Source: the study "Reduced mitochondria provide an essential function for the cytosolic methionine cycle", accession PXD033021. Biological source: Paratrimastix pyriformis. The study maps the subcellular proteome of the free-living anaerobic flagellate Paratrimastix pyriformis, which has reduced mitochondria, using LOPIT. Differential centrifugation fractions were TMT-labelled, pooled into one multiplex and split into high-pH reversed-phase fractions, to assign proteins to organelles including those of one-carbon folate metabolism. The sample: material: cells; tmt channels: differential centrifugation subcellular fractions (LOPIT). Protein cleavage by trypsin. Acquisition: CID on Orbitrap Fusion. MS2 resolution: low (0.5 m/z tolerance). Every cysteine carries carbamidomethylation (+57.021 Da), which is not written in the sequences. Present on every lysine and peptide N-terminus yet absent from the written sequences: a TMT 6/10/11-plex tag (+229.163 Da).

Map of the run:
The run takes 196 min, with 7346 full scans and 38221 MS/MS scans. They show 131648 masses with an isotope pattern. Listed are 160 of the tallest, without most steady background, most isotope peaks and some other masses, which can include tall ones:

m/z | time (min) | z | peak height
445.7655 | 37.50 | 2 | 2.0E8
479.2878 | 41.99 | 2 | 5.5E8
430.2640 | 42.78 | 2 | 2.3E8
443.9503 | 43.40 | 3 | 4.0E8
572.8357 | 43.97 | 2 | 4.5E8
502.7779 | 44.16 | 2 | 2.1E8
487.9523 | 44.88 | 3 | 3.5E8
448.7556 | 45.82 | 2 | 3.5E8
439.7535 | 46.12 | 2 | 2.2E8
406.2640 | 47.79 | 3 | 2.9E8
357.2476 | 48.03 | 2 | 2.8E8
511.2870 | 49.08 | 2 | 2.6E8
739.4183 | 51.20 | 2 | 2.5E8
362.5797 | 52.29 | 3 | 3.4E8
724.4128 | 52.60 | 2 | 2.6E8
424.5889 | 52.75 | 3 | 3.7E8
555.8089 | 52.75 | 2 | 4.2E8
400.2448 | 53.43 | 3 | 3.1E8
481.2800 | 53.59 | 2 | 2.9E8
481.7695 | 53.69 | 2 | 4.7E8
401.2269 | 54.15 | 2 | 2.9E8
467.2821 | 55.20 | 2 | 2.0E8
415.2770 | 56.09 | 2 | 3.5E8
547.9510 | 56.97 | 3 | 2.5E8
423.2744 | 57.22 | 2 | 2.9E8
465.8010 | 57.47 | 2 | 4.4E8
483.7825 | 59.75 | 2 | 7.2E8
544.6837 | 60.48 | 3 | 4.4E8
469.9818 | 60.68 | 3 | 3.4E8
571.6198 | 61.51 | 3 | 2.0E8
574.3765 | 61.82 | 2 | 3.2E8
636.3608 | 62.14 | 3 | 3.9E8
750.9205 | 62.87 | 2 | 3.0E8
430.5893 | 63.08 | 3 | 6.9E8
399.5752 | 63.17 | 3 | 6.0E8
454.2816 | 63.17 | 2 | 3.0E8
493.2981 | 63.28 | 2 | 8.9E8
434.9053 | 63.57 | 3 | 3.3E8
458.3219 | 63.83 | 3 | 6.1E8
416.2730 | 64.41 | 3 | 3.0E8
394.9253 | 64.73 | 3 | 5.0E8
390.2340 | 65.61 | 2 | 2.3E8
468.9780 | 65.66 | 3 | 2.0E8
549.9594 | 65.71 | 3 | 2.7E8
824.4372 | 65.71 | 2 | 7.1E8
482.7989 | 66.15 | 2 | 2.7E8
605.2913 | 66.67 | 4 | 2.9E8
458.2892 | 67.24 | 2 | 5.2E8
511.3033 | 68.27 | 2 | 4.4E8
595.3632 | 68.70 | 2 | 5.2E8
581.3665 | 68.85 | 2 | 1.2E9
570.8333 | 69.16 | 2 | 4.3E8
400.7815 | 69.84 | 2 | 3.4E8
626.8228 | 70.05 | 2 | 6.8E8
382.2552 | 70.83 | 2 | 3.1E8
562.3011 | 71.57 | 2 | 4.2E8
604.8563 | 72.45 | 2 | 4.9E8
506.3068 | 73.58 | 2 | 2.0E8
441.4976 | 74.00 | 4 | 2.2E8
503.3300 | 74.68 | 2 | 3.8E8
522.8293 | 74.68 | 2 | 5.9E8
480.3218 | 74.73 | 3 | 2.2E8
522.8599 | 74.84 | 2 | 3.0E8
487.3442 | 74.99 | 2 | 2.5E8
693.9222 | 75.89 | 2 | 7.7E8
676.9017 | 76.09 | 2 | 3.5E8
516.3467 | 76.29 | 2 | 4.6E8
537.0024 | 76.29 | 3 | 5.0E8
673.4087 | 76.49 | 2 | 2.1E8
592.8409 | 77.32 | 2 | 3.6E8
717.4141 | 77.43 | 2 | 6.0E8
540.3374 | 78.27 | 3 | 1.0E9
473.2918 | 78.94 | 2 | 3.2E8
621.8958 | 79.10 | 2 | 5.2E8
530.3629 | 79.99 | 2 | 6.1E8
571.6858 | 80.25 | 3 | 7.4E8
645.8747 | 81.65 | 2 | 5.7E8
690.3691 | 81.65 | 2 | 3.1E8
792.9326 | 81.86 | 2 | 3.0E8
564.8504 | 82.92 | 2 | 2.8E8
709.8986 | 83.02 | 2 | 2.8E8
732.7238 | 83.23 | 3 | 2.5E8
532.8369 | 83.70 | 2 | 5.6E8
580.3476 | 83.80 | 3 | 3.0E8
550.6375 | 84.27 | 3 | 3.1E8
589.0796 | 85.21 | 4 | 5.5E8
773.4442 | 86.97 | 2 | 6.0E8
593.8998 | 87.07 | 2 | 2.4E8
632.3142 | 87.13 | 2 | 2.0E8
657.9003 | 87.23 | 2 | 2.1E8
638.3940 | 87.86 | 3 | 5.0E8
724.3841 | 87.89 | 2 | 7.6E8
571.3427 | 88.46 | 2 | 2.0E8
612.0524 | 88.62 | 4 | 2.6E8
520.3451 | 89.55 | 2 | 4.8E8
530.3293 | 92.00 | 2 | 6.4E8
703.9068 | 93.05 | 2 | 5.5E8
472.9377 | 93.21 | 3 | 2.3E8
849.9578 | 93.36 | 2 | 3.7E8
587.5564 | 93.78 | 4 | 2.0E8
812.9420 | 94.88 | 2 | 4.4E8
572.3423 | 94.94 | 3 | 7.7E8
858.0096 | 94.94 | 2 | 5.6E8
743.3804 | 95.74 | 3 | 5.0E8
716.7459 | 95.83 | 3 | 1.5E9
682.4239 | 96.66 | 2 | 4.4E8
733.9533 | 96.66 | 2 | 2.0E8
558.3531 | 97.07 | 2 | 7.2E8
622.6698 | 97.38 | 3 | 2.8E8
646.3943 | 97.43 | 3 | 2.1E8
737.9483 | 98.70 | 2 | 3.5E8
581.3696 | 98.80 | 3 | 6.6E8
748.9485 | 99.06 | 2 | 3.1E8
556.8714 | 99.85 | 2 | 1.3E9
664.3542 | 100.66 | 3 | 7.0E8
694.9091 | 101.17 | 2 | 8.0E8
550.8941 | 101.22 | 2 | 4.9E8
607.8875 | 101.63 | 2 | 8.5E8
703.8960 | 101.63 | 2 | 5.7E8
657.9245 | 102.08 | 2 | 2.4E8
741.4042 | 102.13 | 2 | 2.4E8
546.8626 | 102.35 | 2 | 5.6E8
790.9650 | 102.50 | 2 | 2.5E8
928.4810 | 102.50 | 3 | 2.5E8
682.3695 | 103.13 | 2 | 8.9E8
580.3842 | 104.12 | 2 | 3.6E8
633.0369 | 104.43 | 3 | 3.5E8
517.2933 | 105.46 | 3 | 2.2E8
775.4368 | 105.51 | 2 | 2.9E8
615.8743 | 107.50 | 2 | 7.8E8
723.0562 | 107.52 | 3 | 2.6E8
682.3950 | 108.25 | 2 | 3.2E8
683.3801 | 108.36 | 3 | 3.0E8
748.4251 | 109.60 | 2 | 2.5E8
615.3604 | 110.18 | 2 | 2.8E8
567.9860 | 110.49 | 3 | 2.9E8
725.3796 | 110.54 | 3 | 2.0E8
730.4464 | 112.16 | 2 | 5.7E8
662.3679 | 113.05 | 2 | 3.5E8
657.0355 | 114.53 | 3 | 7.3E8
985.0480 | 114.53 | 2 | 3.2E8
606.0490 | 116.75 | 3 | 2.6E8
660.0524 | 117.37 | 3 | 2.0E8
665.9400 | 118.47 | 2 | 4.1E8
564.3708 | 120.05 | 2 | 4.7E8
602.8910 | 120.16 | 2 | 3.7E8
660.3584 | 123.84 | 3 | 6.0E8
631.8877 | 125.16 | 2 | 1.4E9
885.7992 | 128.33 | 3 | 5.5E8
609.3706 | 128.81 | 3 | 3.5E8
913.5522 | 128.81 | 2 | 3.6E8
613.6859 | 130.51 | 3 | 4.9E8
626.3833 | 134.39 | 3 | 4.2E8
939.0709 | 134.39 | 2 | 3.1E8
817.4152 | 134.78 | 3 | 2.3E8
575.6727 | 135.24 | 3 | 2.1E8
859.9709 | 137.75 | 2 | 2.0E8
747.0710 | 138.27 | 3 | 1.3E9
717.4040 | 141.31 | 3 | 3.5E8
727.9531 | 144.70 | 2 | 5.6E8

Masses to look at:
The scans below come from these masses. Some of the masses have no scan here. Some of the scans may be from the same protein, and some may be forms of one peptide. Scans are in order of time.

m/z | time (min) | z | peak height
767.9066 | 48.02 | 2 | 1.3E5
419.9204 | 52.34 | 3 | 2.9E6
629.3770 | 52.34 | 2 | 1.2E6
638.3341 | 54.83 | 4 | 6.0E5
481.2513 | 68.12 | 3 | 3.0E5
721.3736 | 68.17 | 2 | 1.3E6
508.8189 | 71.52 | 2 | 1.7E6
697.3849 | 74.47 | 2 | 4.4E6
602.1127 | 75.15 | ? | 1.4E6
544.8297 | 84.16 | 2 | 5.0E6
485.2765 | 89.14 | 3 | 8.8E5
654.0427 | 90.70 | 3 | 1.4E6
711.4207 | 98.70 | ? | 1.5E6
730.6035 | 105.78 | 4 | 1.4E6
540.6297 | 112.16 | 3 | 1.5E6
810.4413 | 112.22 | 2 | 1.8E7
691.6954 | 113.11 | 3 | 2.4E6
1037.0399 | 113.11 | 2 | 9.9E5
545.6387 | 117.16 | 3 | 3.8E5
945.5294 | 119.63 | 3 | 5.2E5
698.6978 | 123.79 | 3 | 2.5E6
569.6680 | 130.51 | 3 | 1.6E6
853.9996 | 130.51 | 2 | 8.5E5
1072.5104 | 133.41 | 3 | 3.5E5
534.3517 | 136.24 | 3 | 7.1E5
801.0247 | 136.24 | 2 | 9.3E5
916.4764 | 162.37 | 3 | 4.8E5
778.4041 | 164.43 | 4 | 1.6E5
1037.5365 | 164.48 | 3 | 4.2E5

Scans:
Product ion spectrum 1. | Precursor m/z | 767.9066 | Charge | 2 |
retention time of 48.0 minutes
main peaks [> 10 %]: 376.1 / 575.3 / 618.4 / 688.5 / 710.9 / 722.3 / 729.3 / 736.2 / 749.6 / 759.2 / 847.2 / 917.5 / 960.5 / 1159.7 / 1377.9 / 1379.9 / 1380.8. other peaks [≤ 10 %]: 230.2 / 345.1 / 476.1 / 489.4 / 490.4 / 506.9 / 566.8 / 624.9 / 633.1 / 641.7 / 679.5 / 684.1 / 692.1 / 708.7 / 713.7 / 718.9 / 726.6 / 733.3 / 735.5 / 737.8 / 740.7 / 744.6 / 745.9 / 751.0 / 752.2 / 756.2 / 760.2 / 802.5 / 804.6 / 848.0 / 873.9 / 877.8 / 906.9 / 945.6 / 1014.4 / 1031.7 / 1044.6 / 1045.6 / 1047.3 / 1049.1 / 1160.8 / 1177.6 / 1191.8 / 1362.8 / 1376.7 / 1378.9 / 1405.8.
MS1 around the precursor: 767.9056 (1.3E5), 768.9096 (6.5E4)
Best hit: NCAINDQNK
Est. probability: 99%
Could also be: none
Fragment ions: y1 (376.1); b3 (575.3); y3 (618.4); b4 (688.5); parent-H2O^2+ (759.2); b5 (802.5); y5 (847.2); b6 (917.5); y6 (960.5); y7 (1031.7); b7 (1045.6); b8 (1159.7); b8 iso1 (1160.8); y8 (1191.8)

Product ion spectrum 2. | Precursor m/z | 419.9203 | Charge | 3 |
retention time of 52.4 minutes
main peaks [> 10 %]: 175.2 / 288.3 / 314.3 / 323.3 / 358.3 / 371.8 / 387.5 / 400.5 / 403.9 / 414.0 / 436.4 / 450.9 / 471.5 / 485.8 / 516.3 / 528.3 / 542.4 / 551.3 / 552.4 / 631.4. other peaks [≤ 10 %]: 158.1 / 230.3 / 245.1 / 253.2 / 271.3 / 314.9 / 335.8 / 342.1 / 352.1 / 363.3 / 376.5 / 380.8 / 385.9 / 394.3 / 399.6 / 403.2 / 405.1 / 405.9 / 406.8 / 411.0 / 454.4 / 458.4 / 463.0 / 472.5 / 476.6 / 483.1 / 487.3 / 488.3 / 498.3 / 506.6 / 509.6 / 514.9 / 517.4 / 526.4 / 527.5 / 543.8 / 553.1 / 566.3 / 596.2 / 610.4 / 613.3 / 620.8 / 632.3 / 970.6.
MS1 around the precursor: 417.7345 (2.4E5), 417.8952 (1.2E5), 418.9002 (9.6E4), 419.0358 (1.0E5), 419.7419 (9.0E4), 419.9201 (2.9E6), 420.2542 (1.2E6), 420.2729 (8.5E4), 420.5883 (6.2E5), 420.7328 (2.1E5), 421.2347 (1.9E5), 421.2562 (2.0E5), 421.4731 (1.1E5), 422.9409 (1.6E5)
Best hit: QIRDEVLR
Est. probability: 90%
Could also be: none
Fragment ions: y1-NH3 (158.1); y1 (175.2); y2 (288.3); b3^2+ (314.3); b1 (358.3); b4^2+ (371.8); y3 (387.5); y6^2+ (394.3); parent-H2O^3+ (414.0); b5^2+ (436.4); y7^2+ (450.9); b2 (471.5); b2 iso1 (472.5); b6^2+ (485.8); y4-H2O (498.3); y4 (516.3); y4 iso1 (517.4); b7^2+ (542.4); b3-NH3 (610.4); y5 (631.4); y5 iso1 (632.3); b6 (970.6)

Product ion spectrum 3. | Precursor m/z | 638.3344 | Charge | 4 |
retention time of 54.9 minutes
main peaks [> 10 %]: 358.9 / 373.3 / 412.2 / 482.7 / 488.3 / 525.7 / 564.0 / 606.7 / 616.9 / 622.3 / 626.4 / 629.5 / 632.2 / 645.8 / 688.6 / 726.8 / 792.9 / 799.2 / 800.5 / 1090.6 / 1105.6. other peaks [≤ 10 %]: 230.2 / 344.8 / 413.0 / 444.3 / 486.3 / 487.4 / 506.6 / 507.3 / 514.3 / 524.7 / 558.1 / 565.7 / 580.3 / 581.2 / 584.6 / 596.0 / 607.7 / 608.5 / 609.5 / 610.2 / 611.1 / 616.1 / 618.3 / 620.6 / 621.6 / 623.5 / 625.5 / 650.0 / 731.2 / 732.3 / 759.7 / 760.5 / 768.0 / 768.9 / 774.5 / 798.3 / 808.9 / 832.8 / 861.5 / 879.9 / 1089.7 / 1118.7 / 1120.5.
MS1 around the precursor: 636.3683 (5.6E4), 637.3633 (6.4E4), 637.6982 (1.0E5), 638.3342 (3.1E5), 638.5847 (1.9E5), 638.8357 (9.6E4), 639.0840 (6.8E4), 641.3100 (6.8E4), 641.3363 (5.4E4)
Best hit: none found

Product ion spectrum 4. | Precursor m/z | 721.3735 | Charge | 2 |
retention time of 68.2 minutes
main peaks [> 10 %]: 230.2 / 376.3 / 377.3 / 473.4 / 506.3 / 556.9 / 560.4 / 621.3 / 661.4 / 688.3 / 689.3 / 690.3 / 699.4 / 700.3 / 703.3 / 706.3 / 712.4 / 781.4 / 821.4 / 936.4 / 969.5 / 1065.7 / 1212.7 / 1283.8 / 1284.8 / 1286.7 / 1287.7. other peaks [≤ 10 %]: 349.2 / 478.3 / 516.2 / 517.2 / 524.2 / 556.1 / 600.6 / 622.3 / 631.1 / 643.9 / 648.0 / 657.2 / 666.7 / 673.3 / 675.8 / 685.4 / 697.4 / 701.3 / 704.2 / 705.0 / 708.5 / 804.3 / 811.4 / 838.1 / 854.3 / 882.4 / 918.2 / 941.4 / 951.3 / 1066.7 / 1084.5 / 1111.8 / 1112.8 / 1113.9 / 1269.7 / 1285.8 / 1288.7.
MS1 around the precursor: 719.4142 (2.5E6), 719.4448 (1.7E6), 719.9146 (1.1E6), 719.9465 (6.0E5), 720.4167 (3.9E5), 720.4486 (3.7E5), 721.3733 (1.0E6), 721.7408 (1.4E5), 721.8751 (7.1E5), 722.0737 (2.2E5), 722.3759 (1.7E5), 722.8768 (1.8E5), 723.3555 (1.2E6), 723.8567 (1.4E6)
Best hit: FEDCTSPK
Est. probability: 99%
Could also be: none
Fragment ions: a1 (349.2); y1 (376.3); b1 (377.3); y2 (473.4); a2 (478.3); b2 (506.3); y7-H2O^2+ (524.2); y3 (560.4); b3 (621.3); b3 iso1 (622.3); y4 (661.4); parent-H2O^2+ (712.4); b4 (781.4); y5 (821.4); b5 (882.4); y6 (936.4); a6 (941.4); b6-H2O (951.3); b6 (969.5); y7 (1065.7); y7 iso1 (1066.7)

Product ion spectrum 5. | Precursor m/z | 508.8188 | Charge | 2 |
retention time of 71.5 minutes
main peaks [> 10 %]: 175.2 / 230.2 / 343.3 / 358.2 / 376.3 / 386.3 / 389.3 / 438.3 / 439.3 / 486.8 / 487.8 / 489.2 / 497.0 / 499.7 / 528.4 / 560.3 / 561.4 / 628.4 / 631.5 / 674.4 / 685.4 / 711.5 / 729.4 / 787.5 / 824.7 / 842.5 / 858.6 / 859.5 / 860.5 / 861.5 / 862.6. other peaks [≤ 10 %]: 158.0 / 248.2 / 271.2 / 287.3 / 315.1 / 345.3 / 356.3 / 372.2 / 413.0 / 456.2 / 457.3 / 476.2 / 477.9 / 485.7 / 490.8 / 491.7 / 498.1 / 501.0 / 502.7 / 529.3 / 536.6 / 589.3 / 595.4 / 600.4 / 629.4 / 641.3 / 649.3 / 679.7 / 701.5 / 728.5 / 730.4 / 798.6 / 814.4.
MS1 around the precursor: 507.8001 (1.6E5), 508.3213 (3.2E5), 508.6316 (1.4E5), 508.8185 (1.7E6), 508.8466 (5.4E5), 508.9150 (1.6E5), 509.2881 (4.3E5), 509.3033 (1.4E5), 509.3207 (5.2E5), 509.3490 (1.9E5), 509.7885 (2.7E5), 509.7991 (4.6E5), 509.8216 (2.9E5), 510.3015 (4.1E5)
Best hit: GVIETLR
Est. probability: 99%
Could also be: none
Fragment ions: y1 (175.2); y2-NH3 (271.2); b1 (287.3); a2 (358.2); y3-NH3 (372.2); b2 (386.3); y3 (389.3); parent-H2O^2+ (499.7); a4 (600.4); b4 (628.4); b4 iso1 (629.4); y5 (631.5); a5 (701.5); b5-H2O (711.5); b5 (729.4); b6 (842.5)

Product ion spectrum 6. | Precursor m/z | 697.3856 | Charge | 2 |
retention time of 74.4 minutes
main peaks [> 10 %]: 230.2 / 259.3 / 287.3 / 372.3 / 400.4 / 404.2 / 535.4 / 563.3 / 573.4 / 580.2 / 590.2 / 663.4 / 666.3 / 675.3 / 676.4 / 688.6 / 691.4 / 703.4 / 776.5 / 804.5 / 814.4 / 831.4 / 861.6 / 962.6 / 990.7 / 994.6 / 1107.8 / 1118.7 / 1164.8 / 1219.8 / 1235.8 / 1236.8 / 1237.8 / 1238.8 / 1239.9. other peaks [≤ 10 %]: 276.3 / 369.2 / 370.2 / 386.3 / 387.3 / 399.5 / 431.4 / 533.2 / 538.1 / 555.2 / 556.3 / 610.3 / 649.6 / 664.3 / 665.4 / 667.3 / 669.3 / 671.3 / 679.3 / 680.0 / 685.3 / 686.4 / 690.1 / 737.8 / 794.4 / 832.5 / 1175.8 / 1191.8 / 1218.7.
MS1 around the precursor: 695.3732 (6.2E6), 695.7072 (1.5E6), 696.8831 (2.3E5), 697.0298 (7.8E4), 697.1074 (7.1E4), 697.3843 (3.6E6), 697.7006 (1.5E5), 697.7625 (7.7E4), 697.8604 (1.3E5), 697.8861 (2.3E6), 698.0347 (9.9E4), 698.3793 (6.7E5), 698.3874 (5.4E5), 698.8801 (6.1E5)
Best hit: GLYQIGEQTR
Est. probability: 99%
Could also be: none
Fragment ions: a1 (259.3); y2 (276.3); b1 (287.3); a2 (372.3); y3-H2O (386.3); b2 (400.4); y3 (404.2); y4 (533.2); a3 (535.4); b3 (563.3); y5-NH3 (573.4); y5 (590.2); a4 (663.4); y6-H2O (685.3); y6-NH3 (686.4); parent-H2O^2+ (688.6); b4 (691.4); y6 (703.4); a5 (776.5); b5 (804.5); y7-NH3 (814.4); y7 (831.4); y7 iso1 (832.5); b6 (861.6); a7 (962.6); b7 (990.7); y8 (994.6); y9 (1107.8); b8 (1118.7); a9 (1191.8); b9 (1219.8)

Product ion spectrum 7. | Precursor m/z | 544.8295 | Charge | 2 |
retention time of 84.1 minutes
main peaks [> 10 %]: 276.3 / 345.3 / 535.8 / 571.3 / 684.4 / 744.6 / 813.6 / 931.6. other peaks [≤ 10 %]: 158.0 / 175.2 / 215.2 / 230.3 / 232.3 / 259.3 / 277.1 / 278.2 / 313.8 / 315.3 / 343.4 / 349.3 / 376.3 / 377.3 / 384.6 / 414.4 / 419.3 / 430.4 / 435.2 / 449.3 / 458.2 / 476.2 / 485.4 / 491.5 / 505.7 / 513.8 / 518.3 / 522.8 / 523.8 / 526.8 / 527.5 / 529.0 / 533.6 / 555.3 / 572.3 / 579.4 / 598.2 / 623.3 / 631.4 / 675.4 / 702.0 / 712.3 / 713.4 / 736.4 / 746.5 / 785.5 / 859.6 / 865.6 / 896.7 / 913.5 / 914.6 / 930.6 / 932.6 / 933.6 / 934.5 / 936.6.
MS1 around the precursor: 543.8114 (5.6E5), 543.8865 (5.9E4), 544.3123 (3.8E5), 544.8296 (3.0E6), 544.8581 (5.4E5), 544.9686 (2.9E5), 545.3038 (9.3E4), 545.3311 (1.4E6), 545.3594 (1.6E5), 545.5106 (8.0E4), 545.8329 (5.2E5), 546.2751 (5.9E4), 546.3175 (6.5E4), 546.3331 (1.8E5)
Best hit: DLILETR
Est. probability: 95%
Could also be: none
Fragment ions: y1 (175.2); y2-NH3 (259.3); y2 (276.3); b1 (345.3); b2 (458.2); y4 (518.3); parent-H2O^2+ (535.8); b3 (571.3); b3 iso1 (572.3); y5 (631.4); b4 (684.4); y6 (744.6); b5 (813.6); b6 (914.6)

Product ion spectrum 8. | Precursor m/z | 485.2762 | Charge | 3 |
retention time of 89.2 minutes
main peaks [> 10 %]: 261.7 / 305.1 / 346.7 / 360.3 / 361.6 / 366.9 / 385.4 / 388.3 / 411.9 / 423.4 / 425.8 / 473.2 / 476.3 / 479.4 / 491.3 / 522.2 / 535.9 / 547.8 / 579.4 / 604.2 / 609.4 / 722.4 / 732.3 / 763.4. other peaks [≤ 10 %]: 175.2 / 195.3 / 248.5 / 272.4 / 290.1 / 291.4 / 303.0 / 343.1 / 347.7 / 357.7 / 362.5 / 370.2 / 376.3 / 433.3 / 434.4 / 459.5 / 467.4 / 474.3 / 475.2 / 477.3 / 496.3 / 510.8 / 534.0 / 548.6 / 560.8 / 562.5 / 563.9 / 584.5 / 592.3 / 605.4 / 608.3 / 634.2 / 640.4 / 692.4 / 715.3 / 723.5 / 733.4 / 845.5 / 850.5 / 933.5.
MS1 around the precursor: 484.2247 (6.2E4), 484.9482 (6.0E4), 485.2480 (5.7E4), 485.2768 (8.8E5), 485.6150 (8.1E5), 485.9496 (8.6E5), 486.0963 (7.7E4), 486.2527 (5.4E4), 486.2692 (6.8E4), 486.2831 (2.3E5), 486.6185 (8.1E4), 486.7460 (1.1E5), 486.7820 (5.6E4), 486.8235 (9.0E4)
Best hit: HELLQMLGQR
Est. probability: 99%
Could also be: none
Fragment ions: y1 (175.2); b3^2+ (305.1); y3-NH3 (343.1); y3 (360.3); b4^2+ (361.6); y6^2+ (366.9); y7^2+ (423.4); b5^2+ (425.8); y4 (473.2); y4 iso1 (474.3); parent-H2O^3+ (479.4); b6^2+ (491.3); b2 (496.3); b7^2+ (547.8); y5 (604.2); y5 iso1 (605.4); b3 (609.4); b9^2+ (640.4); b4 (722.4); b4 iso1 (723.5); y6 (732.3); y6 iso1 (733.4); y7 (845.5); b5 (850.5)

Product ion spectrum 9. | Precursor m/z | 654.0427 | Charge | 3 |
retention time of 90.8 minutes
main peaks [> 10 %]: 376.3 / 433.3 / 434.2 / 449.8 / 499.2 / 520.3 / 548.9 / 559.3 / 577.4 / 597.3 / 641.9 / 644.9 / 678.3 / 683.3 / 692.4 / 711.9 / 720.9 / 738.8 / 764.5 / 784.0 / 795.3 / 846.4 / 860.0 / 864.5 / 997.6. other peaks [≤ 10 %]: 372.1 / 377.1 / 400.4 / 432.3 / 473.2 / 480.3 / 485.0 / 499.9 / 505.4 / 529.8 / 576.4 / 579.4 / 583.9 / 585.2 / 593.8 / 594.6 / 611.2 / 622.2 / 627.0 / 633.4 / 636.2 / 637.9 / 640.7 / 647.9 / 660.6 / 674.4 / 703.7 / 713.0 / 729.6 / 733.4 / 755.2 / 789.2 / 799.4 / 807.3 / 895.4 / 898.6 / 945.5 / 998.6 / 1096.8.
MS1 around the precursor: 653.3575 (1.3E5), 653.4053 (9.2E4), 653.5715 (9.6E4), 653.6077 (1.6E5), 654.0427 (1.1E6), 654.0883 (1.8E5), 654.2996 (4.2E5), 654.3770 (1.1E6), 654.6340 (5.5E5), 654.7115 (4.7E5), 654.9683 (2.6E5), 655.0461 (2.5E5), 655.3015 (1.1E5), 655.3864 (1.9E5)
Best hit: ENQVVVVVGETGSGK
Est. probability: 99%
Could also be: none
Fragment ions: y1 (376.3); y1 iso1 (377.1); b5^2+ (400.4); y2 (433.3); y2 iso1 (434.2); b6^2+ (449.8); b2 (473.2); b7^2+ (499.2); y3 (520.3); b8^2+ (548.9); y4-H2O (559.3); y4 (577.4); b10^2+ (641.9); y5 (678.3); b4-NH3 or b11-H2O^2+ (683.3); b11^2+ (692.4); b12-H2O^2+ (711.9); b12^2+ (720.9); b13^2+ (764.5); b14-H2O^2+ (784.0); b5 (799.4); y7-H2O (846.4); y7 (864.5); b6 (898.6); y8-H2O (945.5); b7 (997.6); b7 iso1 (998.6); b8 (1096.8)

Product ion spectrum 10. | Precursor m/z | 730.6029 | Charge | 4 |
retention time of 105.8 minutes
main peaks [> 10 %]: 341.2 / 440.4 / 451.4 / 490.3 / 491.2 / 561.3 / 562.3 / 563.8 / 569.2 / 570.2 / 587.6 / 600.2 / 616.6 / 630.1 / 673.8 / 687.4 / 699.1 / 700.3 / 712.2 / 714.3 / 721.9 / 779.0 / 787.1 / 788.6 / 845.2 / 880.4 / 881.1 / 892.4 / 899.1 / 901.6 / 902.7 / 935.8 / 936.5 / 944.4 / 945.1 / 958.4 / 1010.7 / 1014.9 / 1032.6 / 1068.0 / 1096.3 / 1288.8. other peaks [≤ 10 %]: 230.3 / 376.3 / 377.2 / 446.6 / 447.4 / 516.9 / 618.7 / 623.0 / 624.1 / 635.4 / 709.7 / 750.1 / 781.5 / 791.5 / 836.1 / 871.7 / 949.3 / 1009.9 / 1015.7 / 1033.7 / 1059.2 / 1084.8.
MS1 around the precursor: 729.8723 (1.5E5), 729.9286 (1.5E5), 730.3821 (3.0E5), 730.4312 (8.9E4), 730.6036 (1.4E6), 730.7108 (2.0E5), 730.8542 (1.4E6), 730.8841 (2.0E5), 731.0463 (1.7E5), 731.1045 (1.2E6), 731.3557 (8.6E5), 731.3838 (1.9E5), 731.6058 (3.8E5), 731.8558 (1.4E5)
Best hit: FLAPQDMQALTTHCALYCEAHGR
Est. probability: 99%
Could also be: none
Fragment ions: b1 (377.2); y4 (440.4); y7^2+ (446.6); b6^2+ (451.4); b2 (490.3); b7^2+ (516.9); b3 (561.3); b3 iso1 (562.3); y14^3+ (563.8); y5 (569.2); y15^3+ (587.6); b9^2+ (616.6); y10^2+ (618.7); y16^3+ (630.1); y17^3+ (673.8); y11^2+ (687.4); y18^3+ or y6-NH3 (712.2); b11-H2O^2+ (714.3); y20^3+ (787.1); y13^2+ (788.6); y14-H2O^2+ (836.1); y14^2+ (845.2); y15^2+ (880.4); y7 (892.4); b6 (901.6); b6 iso1 (902.7); y16^2+ (944.4); b15^2+ (958.4); y17^2+ (1009.9); b16^2+ (1014.9); b7 (1032.6); b7 iso1 (1033.7); y18^2+ (1068.0); b17^2+ (1096.3)

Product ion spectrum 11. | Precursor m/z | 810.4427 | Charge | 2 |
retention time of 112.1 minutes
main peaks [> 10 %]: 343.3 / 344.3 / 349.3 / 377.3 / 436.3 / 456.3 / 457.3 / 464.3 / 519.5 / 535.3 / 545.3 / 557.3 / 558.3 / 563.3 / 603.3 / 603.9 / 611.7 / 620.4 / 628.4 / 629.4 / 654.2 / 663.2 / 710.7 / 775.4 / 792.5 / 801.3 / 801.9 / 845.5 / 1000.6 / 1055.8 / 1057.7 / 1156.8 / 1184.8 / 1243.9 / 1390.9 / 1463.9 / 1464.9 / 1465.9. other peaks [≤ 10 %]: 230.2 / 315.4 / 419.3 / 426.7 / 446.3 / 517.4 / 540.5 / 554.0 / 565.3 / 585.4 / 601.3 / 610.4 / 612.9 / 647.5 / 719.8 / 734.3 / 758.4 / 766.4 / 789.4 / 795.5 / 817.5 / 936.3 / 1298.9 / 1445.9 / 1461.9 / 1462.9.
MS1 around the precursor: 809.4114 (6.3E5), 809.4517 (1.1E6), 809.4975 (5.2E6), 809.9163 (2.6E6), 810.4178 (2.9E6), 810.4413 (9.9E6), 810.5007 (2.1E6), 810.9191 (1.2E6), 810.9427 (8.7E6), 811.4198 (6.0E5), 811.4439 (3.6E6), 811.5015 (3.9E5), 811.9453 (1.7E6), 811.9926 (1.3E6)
Best hit: FSVGPQPLENFR
Est. probability: 99%
Could also be: none
Fragment ions: a1 (349.3); b1 (377.3); y3-NH3 (419.3); y3 or a2 (436.3); b2-H2O (446.3); b2 (464.3); a3 (535.3); b3-H2O (545.3); b3 (563.3); y4 (565.3); b4 (620.4); y6-NH3 (758.4); y6 (775.4); parent-H2O^2+ (801.3); a6 (817.5); b6 (845.5); y8 (1000.6); b8 (1055.8); y9 (1057.7); y10 (1156.8); b9 (1184.8); y11 (1243.9); b10 (1298.9); b11 (1445.9)

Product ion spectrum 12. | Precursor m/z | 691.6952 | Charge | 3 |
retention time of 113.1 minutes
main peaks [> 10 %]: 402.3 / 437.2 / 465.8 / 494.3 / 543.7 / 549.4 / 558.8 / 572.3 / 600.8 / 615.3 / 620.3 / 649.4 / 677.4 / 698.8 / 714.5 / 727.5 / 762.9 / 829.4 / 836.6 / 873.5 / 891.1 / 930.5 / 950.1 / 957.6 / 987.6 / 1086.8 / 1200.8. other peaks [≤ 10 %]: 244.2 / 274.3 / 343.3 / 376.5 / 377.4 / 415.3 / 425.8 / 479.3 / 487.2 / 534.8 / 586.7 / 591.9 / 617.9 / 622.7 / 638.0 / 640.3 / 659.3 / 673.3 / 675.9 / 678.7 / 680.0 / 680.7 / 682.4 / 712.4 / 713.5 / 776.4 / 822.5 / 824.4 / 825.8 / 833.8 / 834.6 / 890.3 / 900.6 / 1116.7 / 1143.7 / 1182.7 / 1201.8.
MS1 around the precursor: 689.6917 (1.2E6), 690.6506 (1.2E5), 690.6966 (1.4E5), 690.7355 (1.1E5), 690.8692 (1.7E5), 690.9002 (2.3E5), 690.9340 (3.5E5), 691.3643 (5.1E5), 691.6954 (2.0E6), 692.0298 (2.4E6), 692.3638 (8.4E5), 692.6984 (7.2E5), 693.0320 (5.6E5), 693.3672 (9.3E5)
Best hit: AWQVDQEGGPVGAFQVR
Est. probability: 99%
Could also be: none
Fragment ions: y2 (274.3); y3 (402.3); y8^2+ (437.2); y9^2+ (465.8); b2 (487.2); y10^2+ (494.3); y4 (549.4); y11^2+ (558.8); b8^2+ (572.3); b9-H2O^2+ (591.9); b9^2+ (600.8); b3 (615.3); y5 (620.3); b10^2+ (649.4); y6 (677.4); y13^2+ (680.7); b11^2+ (698.8); b4 (714.5); b12^2+ (727.5); b13^2+ (762.9); y7 (776.4); b5 (829.4); b14^2+ (836.6); y8 (873.5); b15^2+ (900.6); y9 (930.5); b16^2+ (950.1); b6 (957.6); y10 (987.6); b7 (1086.8); y11 (1116.7); b8 (1143.7); b9-H2O (1182.7); b9 (1200.8); b9 iso1 (1201.8)

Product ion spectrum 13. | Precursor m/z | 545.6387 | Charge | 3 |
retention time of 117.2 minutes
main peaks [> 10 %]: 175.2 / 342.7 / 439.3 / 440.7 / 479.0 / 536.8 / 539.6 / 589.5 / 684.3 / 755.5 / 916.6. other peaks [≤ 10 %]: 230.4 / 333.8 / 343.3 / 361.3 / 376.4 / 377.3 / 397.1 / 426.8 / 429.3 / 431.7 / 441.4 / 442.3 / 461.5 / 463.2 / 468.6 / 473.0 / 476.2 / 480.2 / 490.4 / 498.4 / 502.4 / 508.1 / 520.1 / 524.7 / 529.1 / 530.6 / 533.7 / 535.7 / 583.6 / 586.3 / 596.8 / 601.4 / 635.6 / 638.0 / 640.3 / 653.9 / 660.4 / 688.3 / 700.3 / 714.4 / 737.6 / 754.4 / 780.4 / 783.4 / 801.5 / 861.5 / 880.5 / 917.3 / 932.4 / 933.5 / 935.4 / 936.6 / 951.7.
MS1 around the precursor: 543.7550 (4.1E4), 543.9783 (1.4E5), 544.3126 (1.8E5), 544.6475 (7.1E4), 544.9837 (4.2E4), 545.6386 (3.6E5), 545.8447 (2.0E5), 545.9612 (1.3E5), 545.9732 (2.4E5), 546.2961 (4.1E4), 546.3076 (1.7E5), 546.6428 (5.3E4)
Best hit: VLPTDPVHWWR
Est. probability: 99%
Could also be: none
Fragment ions: y1 (175.2); y4^2+ (342.7); y2 (361.3); b6^2+ (426.8); y6^2+ (440.7); b2 (442.3); y7^2+ (498.4); y10^2+ (653.9); y4 (684.3); b5 (755.5); b7 (951.7)

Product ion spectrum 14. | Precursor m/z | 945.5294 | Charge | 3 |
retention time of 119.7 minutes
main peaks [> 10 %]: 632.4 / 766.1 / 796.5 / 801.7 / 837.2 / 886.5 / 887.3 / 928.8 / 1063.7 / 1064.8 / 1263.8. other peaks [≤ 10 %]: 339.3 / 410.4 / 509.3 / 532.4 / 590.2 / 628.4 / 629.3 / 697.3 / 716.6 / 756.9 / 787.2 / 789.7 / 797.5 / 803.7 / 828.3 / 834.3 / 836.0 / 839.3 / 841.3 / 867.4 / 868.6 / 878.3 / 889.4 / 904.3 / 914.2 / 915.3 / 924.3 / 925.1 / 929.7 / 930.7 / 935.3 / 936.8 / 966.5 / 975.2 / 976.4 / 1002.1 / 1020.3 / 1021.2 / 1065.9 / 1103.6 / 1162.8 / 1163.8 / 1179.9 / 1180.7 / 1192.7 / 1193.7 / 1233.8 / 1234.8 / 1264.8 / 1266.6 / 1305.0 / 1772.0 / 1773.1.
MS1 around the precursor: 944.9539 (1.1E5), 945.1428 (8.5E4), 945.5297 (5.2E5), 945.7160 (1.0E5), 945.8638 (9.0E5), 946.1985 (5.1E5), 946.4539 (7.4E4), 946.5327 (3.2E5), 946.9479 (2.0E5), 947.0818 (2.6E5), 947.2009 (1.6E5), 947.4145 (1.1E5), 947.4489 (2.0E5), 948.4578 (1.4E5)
Best hit: AASQTTFQQAPAVAAVPVAPAPSGVLR
Est. probability: 99%
Could also be: none
Fragment ions: y11^2+ (532.4); y6 (628.4); b10^2+ (632.4); b12^2+ (716.6); b13^2+ (766.1); b6 (789.7); y8 (796.5); y8 iso1 (797.5); b14^2+ (801.7); b15^2+ (837.2); b16^2+ or y19^2+ (886.5); b17^2+ (935.3); b19^2+ (1020.3); y11 (1063.7); y11 iso1 (1064.8); y12 (1162.8); y12 iso1 (1163.8); y24-H2O^2+ (1179.9); b9 (1192.7); b9 iso1 (1193.7); y13 (1233.8); y13 iso1 (1234.8); b10 (1263.8); b10 iso1 (1264.8); y14 (1305.0); b16 (1772.0); b16 iso1 (1773.1)

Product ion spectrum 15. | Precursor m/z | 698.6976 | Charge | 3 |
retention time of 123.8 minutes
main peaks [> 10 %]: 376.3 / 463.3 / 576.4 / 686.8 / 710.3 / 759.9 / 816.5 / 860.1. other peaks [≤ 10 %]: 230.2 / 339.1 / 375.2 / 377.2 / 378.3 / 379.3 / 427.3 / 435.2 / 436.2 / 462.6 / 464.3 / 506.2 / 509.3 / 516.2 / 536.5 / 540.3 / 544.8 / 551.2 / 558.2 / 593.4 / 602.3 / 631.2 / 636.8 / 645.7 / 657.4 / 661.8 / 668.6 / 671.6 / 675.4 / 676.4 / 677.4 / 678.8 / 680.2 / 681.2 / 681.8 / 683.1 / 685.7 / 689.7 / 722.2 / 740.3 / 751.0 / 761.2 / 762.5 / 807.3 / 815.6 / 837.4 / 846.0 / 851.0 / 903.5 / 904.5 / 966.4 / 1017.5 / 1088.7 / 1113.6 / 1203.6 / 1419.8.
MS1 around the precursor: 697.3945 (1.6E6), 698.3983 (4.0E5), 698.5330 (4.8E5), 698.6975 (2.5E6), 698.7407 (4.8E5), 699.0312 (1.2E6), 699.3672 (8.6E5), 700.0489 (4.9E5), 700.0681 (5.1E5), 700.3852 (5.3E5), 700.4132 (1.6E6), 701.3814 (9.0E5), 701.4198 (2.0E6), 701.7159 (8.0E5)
Best hit: FESFYNADSEVLSK
Est. probability: 99%
Could also be: none
Fragment ions: y1 (376.3); y2 (463.3); y2 iso1 (464.3); b2 (506.2); b7^2+ (544.8); y3 (576.4); b3 (593.4); b8^2+ (602.3); b9-H2O^2+ (636.8); b9^2+ (645.7); y4-H2O (657.4); y4 (675.4); y4 iso1 (676.4); b10^2+ (710.3); b4 (740.3); b11^2+ (759.9); b12^2+ (816.5); b13^2+ (860.1); b5 (903.5); b5 iso1 (904.5); b6 (1017.5); b8 (1203.6)

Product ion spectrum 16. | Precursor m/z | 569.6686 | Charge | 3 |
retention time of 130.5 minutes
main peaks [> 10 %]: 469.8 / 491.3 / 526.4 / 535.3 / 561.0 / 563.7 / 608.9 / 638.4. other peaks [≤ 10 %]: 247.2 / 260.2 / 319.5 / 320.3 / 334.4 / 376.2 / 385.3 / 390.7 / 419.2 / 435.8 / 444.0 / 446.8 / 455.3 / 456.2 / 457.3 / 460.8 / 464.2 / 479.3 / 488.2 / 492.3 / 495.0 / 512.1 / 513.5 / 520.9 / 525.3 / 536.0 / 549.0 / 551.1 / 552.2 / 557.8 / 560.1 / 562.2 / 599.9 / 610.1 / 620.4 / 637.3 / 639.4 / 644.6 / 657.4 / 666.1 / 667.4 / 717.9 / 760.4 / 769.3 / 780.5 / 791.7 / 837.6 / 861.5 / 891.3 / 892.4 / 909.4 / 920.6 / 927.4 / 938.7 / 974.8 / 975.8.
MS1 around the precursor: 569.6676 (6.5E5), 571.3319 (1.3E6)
Best hit: VQPILGTMFDK
Est. probability: 99%
Could also be: none
Fragment ions: y1 (376.2); b5^2+ (390.7); b2 (457.3); b7-H2O^2+ (460.8); y6^2+ (464.2); b7^2+ (469.8); y2 (491.3); y2 iso1 (492.3); y7^2+ (520.9); a3 or b8-H2O^2+ (526.4); b8^2+ (535.3); parent-H2O^3+ (563.7); b9-H2O^2+ (599.9); b9^2+ (608.9); y3 (638.4); b4 (667.4); y4 (769.3); b5 (780.5); b6 (837.6); y6 (927.4); b7 (938.7)

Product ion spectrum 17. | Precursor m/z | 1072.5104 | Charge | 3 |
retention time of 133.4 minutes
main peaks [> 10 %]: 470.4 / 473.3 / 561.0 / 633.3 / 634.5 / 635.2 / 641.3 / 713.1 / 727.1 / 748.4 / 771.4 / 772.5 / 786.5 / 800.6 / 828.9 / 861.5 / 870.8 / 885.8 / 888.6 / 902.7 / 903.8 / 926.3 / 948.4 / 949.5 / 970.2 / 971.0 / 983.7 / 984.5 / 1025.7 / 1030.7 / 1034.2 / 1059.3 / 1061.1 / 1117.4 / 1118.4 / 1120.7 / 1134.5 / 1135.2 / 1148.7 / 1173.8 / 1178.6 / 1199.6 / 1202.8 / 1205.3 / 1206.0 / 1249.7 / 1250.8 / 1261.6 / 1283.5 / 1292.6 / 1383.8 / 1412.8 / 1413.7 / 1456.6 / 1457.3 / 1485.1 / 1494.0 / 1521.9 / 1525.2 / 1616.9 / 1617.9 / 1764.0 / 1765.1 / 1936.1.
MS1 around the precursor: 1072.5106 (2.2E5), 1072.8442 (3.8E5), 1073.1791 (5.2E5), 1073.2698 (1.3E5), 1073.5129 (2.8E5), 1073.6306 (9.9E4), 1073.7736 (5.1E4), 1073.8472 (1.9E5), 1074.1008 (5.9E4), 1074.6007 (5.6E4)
Best hit: ENVQAVLHCGDFGFYTAESLDSIEER
Est. probability: 99%
Could also be: none
Fragment ions: b2 (473.3); b8^2+ (561.0); y5 (633.3); b9^2+ (641.3); b11^2+ (727.1); y6 (748.4); b5 or y13-H2O^2+ (771.4); b12^2+ or y14-NH3^2+ (800.6); b13^2+ (828.9); y7 (861.5); b6 (870.8); b14^2+ (902.7); y8 (948.4); y8 iso1 (949.5); b7 (983.7); b7 iso1 (984.5); b16-H2O^2+ (1025.7); b17-H2O^2+ (1061.1); y19^2+ (1117.4); b8 (1120.7); b18^2+ (1134.5); y10 (1148.7); y20^2+ (1173.8); y11 (1249.7); y11 iso1 (1250.8); b21-H2O^2+ (1283.5); y12 (1412.8); y12 iso1 (1413.7); b24^2+ (1456.6); y14 (1616.9); y14 iso1 (1617.9); y15 (1764.0); y15 iso1 (1765.1); y17 (1936.1)

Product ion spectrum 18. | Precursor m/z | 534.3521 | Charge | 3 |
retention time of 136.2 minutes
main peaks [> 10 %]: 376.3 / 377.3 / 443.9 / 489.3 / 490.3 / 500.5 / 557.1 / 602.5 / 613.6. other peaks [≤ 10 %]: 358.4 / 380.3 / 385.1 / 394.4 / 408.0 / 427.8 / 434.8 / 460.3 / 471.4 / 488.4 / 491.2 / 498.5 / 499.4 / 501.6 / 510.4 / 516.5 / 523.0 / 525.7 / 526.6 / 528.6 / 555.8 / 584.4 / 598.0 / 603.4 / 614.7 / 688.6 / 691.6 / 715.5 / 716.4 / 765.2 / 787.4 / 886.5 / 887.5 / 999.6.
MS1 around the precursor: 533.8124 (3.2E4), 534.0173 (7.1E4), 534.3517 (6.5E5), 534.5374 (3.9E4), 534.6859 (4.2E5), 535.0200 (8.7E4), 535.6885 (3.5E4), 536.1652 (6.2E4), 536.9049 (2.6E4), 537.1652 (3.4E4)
Best hit: SNLGSVVLLLK
Est. probability: 99%
Could also be: none
Fragment ions: y1 (376.3); y1 iso1 (377.3); b6^2+ (394.4); b7^2+ (443.9); y2-H2O (471.4); y2 (489.3); y2 iso1 (490.3); b8^2+ (500.5); parent-H2O^3+ (528.6); b9^2+ (557.1); y3 (602.5); y3 iso1 (603.4); b10^2+ (613.6); y4 (715.5); b6 (787.4); b7 (886.5); b7 iso1 (887.5); b8 (999.6)

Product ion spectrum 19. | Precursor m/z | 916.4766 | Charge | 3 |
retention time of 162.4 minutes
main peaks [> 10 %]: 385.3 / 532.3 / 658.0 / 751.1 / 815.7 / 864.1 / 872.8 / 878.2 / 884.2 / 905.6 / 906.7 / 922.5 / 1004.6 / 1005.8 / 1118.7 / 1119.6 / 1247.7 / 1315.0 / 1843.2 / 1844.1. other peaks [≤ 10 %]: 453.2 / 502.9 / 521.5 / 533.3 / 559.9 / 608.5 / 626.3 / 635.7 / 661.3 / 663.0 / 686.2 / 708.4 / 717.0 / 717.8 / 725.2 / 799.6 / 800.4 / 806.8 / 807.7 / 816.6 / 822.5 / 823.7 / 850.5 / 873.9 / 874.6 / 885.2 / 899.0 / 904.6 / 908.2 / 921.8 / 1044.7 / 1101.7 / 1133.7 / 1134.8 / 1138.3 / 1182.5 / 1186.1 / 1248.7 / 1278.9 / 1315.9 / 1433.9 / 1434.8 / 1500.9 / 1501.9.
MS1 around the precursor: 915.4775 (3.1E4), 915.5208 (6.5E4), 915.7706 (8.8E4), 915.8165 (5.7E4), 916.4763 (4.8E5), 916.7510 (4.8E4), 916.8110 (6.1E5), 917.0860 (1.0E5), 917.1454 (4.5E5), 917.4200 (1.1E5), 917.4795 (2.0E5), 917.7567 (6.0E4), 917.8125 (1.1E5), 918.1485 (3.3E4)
Best hit: TIQNNGFNPVWNEVPFEFPLR
Est. probability: 99%
Could also be: none
Fragment ions: y3 (385.3); y7^2+ (453.2); y4 (532.3); y4 iso1 (533.3); b10^2+ (658.0); y5 (661.3); y11-H2O^2+ (708.4); b11^2+ (751.1); y13^2+ (815.7); y14^2+ or b13^2+ (872.8); y7 (905.6); y7 iso1 (906.7); b14^2+ (922.5); y8 or b7 (1004.6); b8-NH3 (1101.7); b8 (1118.7); b8 iso1 (1119.6); y9 (1133.7); y9 iso1 (1134.8); b18^2+ (1182.5); y10 (1247.7); y10 iso1 (1248.7); y11 (1433.9); y11 iso1 (1434.8); b11 (1500.9); b11 iso1 (1501.9)

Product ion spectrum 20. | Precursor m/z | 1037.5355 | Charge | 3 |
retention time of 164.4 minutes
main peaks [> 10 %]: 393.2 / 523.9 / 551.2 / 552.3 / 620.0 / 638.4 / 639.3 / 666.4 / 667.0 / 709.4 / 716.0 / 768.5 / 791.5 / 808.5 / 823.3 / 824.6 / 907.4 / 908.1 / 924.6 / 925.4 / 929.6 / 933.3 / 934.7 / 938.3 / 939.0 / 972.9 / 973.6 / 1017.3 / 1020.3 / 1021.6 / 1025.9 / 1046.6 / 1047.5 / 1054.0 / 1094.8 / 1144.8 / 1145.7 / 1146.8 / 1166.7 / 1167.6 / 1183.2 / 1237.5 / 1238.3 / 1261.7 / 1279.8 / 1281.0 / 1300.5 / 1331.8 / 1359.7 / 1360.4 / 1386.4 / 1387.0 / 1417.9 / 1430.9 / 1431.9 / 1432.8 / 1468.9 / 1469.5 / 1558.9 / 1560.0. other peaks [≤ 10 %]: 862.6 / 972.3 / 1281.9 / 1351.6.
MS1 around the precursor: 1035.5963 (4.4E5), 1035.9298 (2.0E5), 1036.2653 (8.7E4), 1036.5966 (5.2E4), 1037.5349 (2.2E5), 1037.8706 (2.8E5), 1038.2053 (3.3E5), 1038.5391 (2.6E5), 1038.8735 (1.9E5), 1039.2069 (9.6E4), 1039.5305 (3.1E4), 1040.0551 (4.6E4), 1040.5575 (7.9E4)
Best hit: LTMDTAAIVDAVQGSELIETNASGTAFR
Est. probability: 99%
Could also be: none
Fragment ions: y3 (393.2); y5 (551.2); y5 iso1 (552.3); y6 (638.4); y6 iso1 (639.3); y7 (709.4); b12^2+ (716.0); b5 (791.5); b14^2+ (808.5); y8 (823.3); b6 (862.6); y9-NH3 or b16-H2O^2+ (907.4); y9 (924.6); b7 (933.3); b17^2+ (972.9); b8 (1046.6); b20^2+ (1144.8); b9 (1145.7); b9 iso1 (1146.8); y11 (1166.7); y11 iso1 (1167.6); b22^2+ (1237.5); y12-H2O (1261.7); y12 (1279.8); b23^2+ (1281.0); b11 (1331.8); b25^2+ (1359.7); b26-H2O^2+ (1386.4); b12 (1430.9); b12 iso1 (1431.9); b27^2+ (1468.9); b13 (1558.9); b13 iso1 (1560.0)

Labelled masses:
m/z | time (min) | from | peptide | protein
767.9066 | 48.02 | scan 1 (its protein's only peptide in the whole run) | NCAINDQNK | Vacuolar protein 8 (A0ABQ8UMI9) (rests on one peptide)
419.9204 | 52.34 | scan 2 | QIRDEVLR | -
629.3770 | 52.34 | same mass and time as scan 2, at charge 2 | QIRDEVLR | -
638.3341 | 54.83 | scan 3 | unknown | -
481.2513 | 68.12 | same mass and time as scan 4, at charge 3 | FEDCTSPK | RNA helicase (A0ABQ8UGY0)
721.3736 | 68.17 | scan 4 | FEDCTSPK | RNA helicase (A0ABQ8UGY0)
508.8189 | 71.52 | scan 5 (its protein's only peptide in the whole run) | GVIETLR | Ribulose-phosphate 3-epimerase (A0ABQ8UKQ2) (rests on one peptide)
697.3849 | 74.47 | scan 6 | GLYQIGEQTR | Nuclear pore protein (A0ABQ8UST2)
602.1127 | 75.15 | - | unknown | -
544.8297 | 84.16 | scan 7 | DLILETR | Nuclear pore protein (A0ABQ8UST2)
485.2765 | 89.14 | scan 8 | HELLQMLGQR | Nuclear pore protein (A0ABQ8UST2)
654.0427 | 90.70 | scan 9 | ENQVVVVVGETGSGK | RNA helicase (A0ABQ8UGY0)
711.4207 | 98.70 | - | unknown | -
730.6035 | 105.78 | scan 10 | FLAPQDMQALTTHCALYCEAHGR | Nuclear pore protein (A0ABQ8UST2)
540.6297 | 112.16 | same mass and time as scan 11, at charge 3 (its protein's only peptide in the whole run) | FSVGPQPLENFR | GMP phosphodiesterase delta subunit domain-containing protein (A0ABQ8UPE2) (rests on one peptide)
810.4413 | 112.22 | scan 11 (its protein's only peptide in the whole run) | FSVGPQPLENFR | GMP phosphodiesterase delta subunit domain-containing protein (A0ABQ8UPE2) (rests on one peptide)
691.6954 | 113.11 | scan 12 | AWQVDQEGGPVGAFQVR | Histone deacetylation protein Rxt3 (A0ABQ8USV2)
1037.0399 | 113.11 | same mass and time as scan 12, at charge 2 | AWQVDQEGGPVGAFQVR | Histone deacetylation protein Rxt3 (A0ABQ8USV2)
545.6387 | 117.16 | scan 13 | VLPTDPVHWWR | Metallophosphatase family protein (A0ABQ8URE5)
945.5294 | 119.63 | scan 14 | AASQTTFQQAPAVAAVPVAPAPSGVLR | Metallophosphatase family protein (A0ABQ8URE5)
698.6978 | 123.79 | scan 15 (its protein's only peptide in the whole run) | FESFYNADSEVLSK | Uncharacterized protein (A0ABQ8U3Z9) (rests on one peptide)
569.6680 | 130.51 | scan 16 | VQPILGTMFDK | Histone deacetylation protein Rxt3 (A0ABQ8USV2)
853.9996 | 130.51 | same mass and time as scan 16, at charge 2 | VQPILGTMFDK | Histone deacetylation protein Rxt3 (A0ABQ8USV2)
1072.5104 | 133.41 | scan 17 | ENVQAVLHCGDFGFYTAESLDSIEER | Metallophosphatase family protein (A0ABQ8URE5)
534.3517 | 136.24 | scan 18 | SNLGSVVLLLK | RNA helicase (A0ABQ8UGY0)
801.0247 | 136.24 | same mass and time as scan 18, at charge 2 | SNLGSVVLLLK | RNA helicase (A0ABQ8UGY0)
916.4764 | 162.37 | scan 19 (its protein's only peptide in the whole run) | TIQNNGFNPVWNEVPFEFPLR | Phosphoinositide phospholipase C (A0ABQ8UP53) (rests on one peptide)
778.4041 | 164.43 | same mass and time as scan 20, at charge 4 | LTMDTAAIVDAVQGSELIETNASGTAFR | Metallophosphatase family protein (A0ABQ8URE5)
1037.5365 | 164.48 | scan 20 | LTMDTAAIVDAVQGSELIETNASGTAFR | Metallophosphatase family protein (A0ABQ8URE5)

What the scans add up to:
- Scans 4, 9 and 18: 3 peptides of RNA helicase (PAPYR_7523, A0ABQ8UGY0). These scans cover residues 766-780, 835-842 and 1084-1094 of its 1371 residues.
- Scans 6, 7, 8 and 10: 4 peptides of Nuclear pore protein (PAPYR_2077, A0ABQ8UST2). These scans cover residues 28-37, 137-146, 502-508 and 531-553 of its 748 residues.
- Scans 12 and 16: 2 peptides of Histone deacetylation protein Rxt3 (PAPYR_1380, A0ABQ8USV2). These scans cover residues 120-136 and 138-148 of its 412 residues.
- Scans 13, 14, 17 and 20: 4 peptides of Metallophosphatase family protein (PAPYR_1845, A0ABQ8URE5). These scans cover residues 40-67, 84-110, 131-156 and 466-476 of its 562 residues.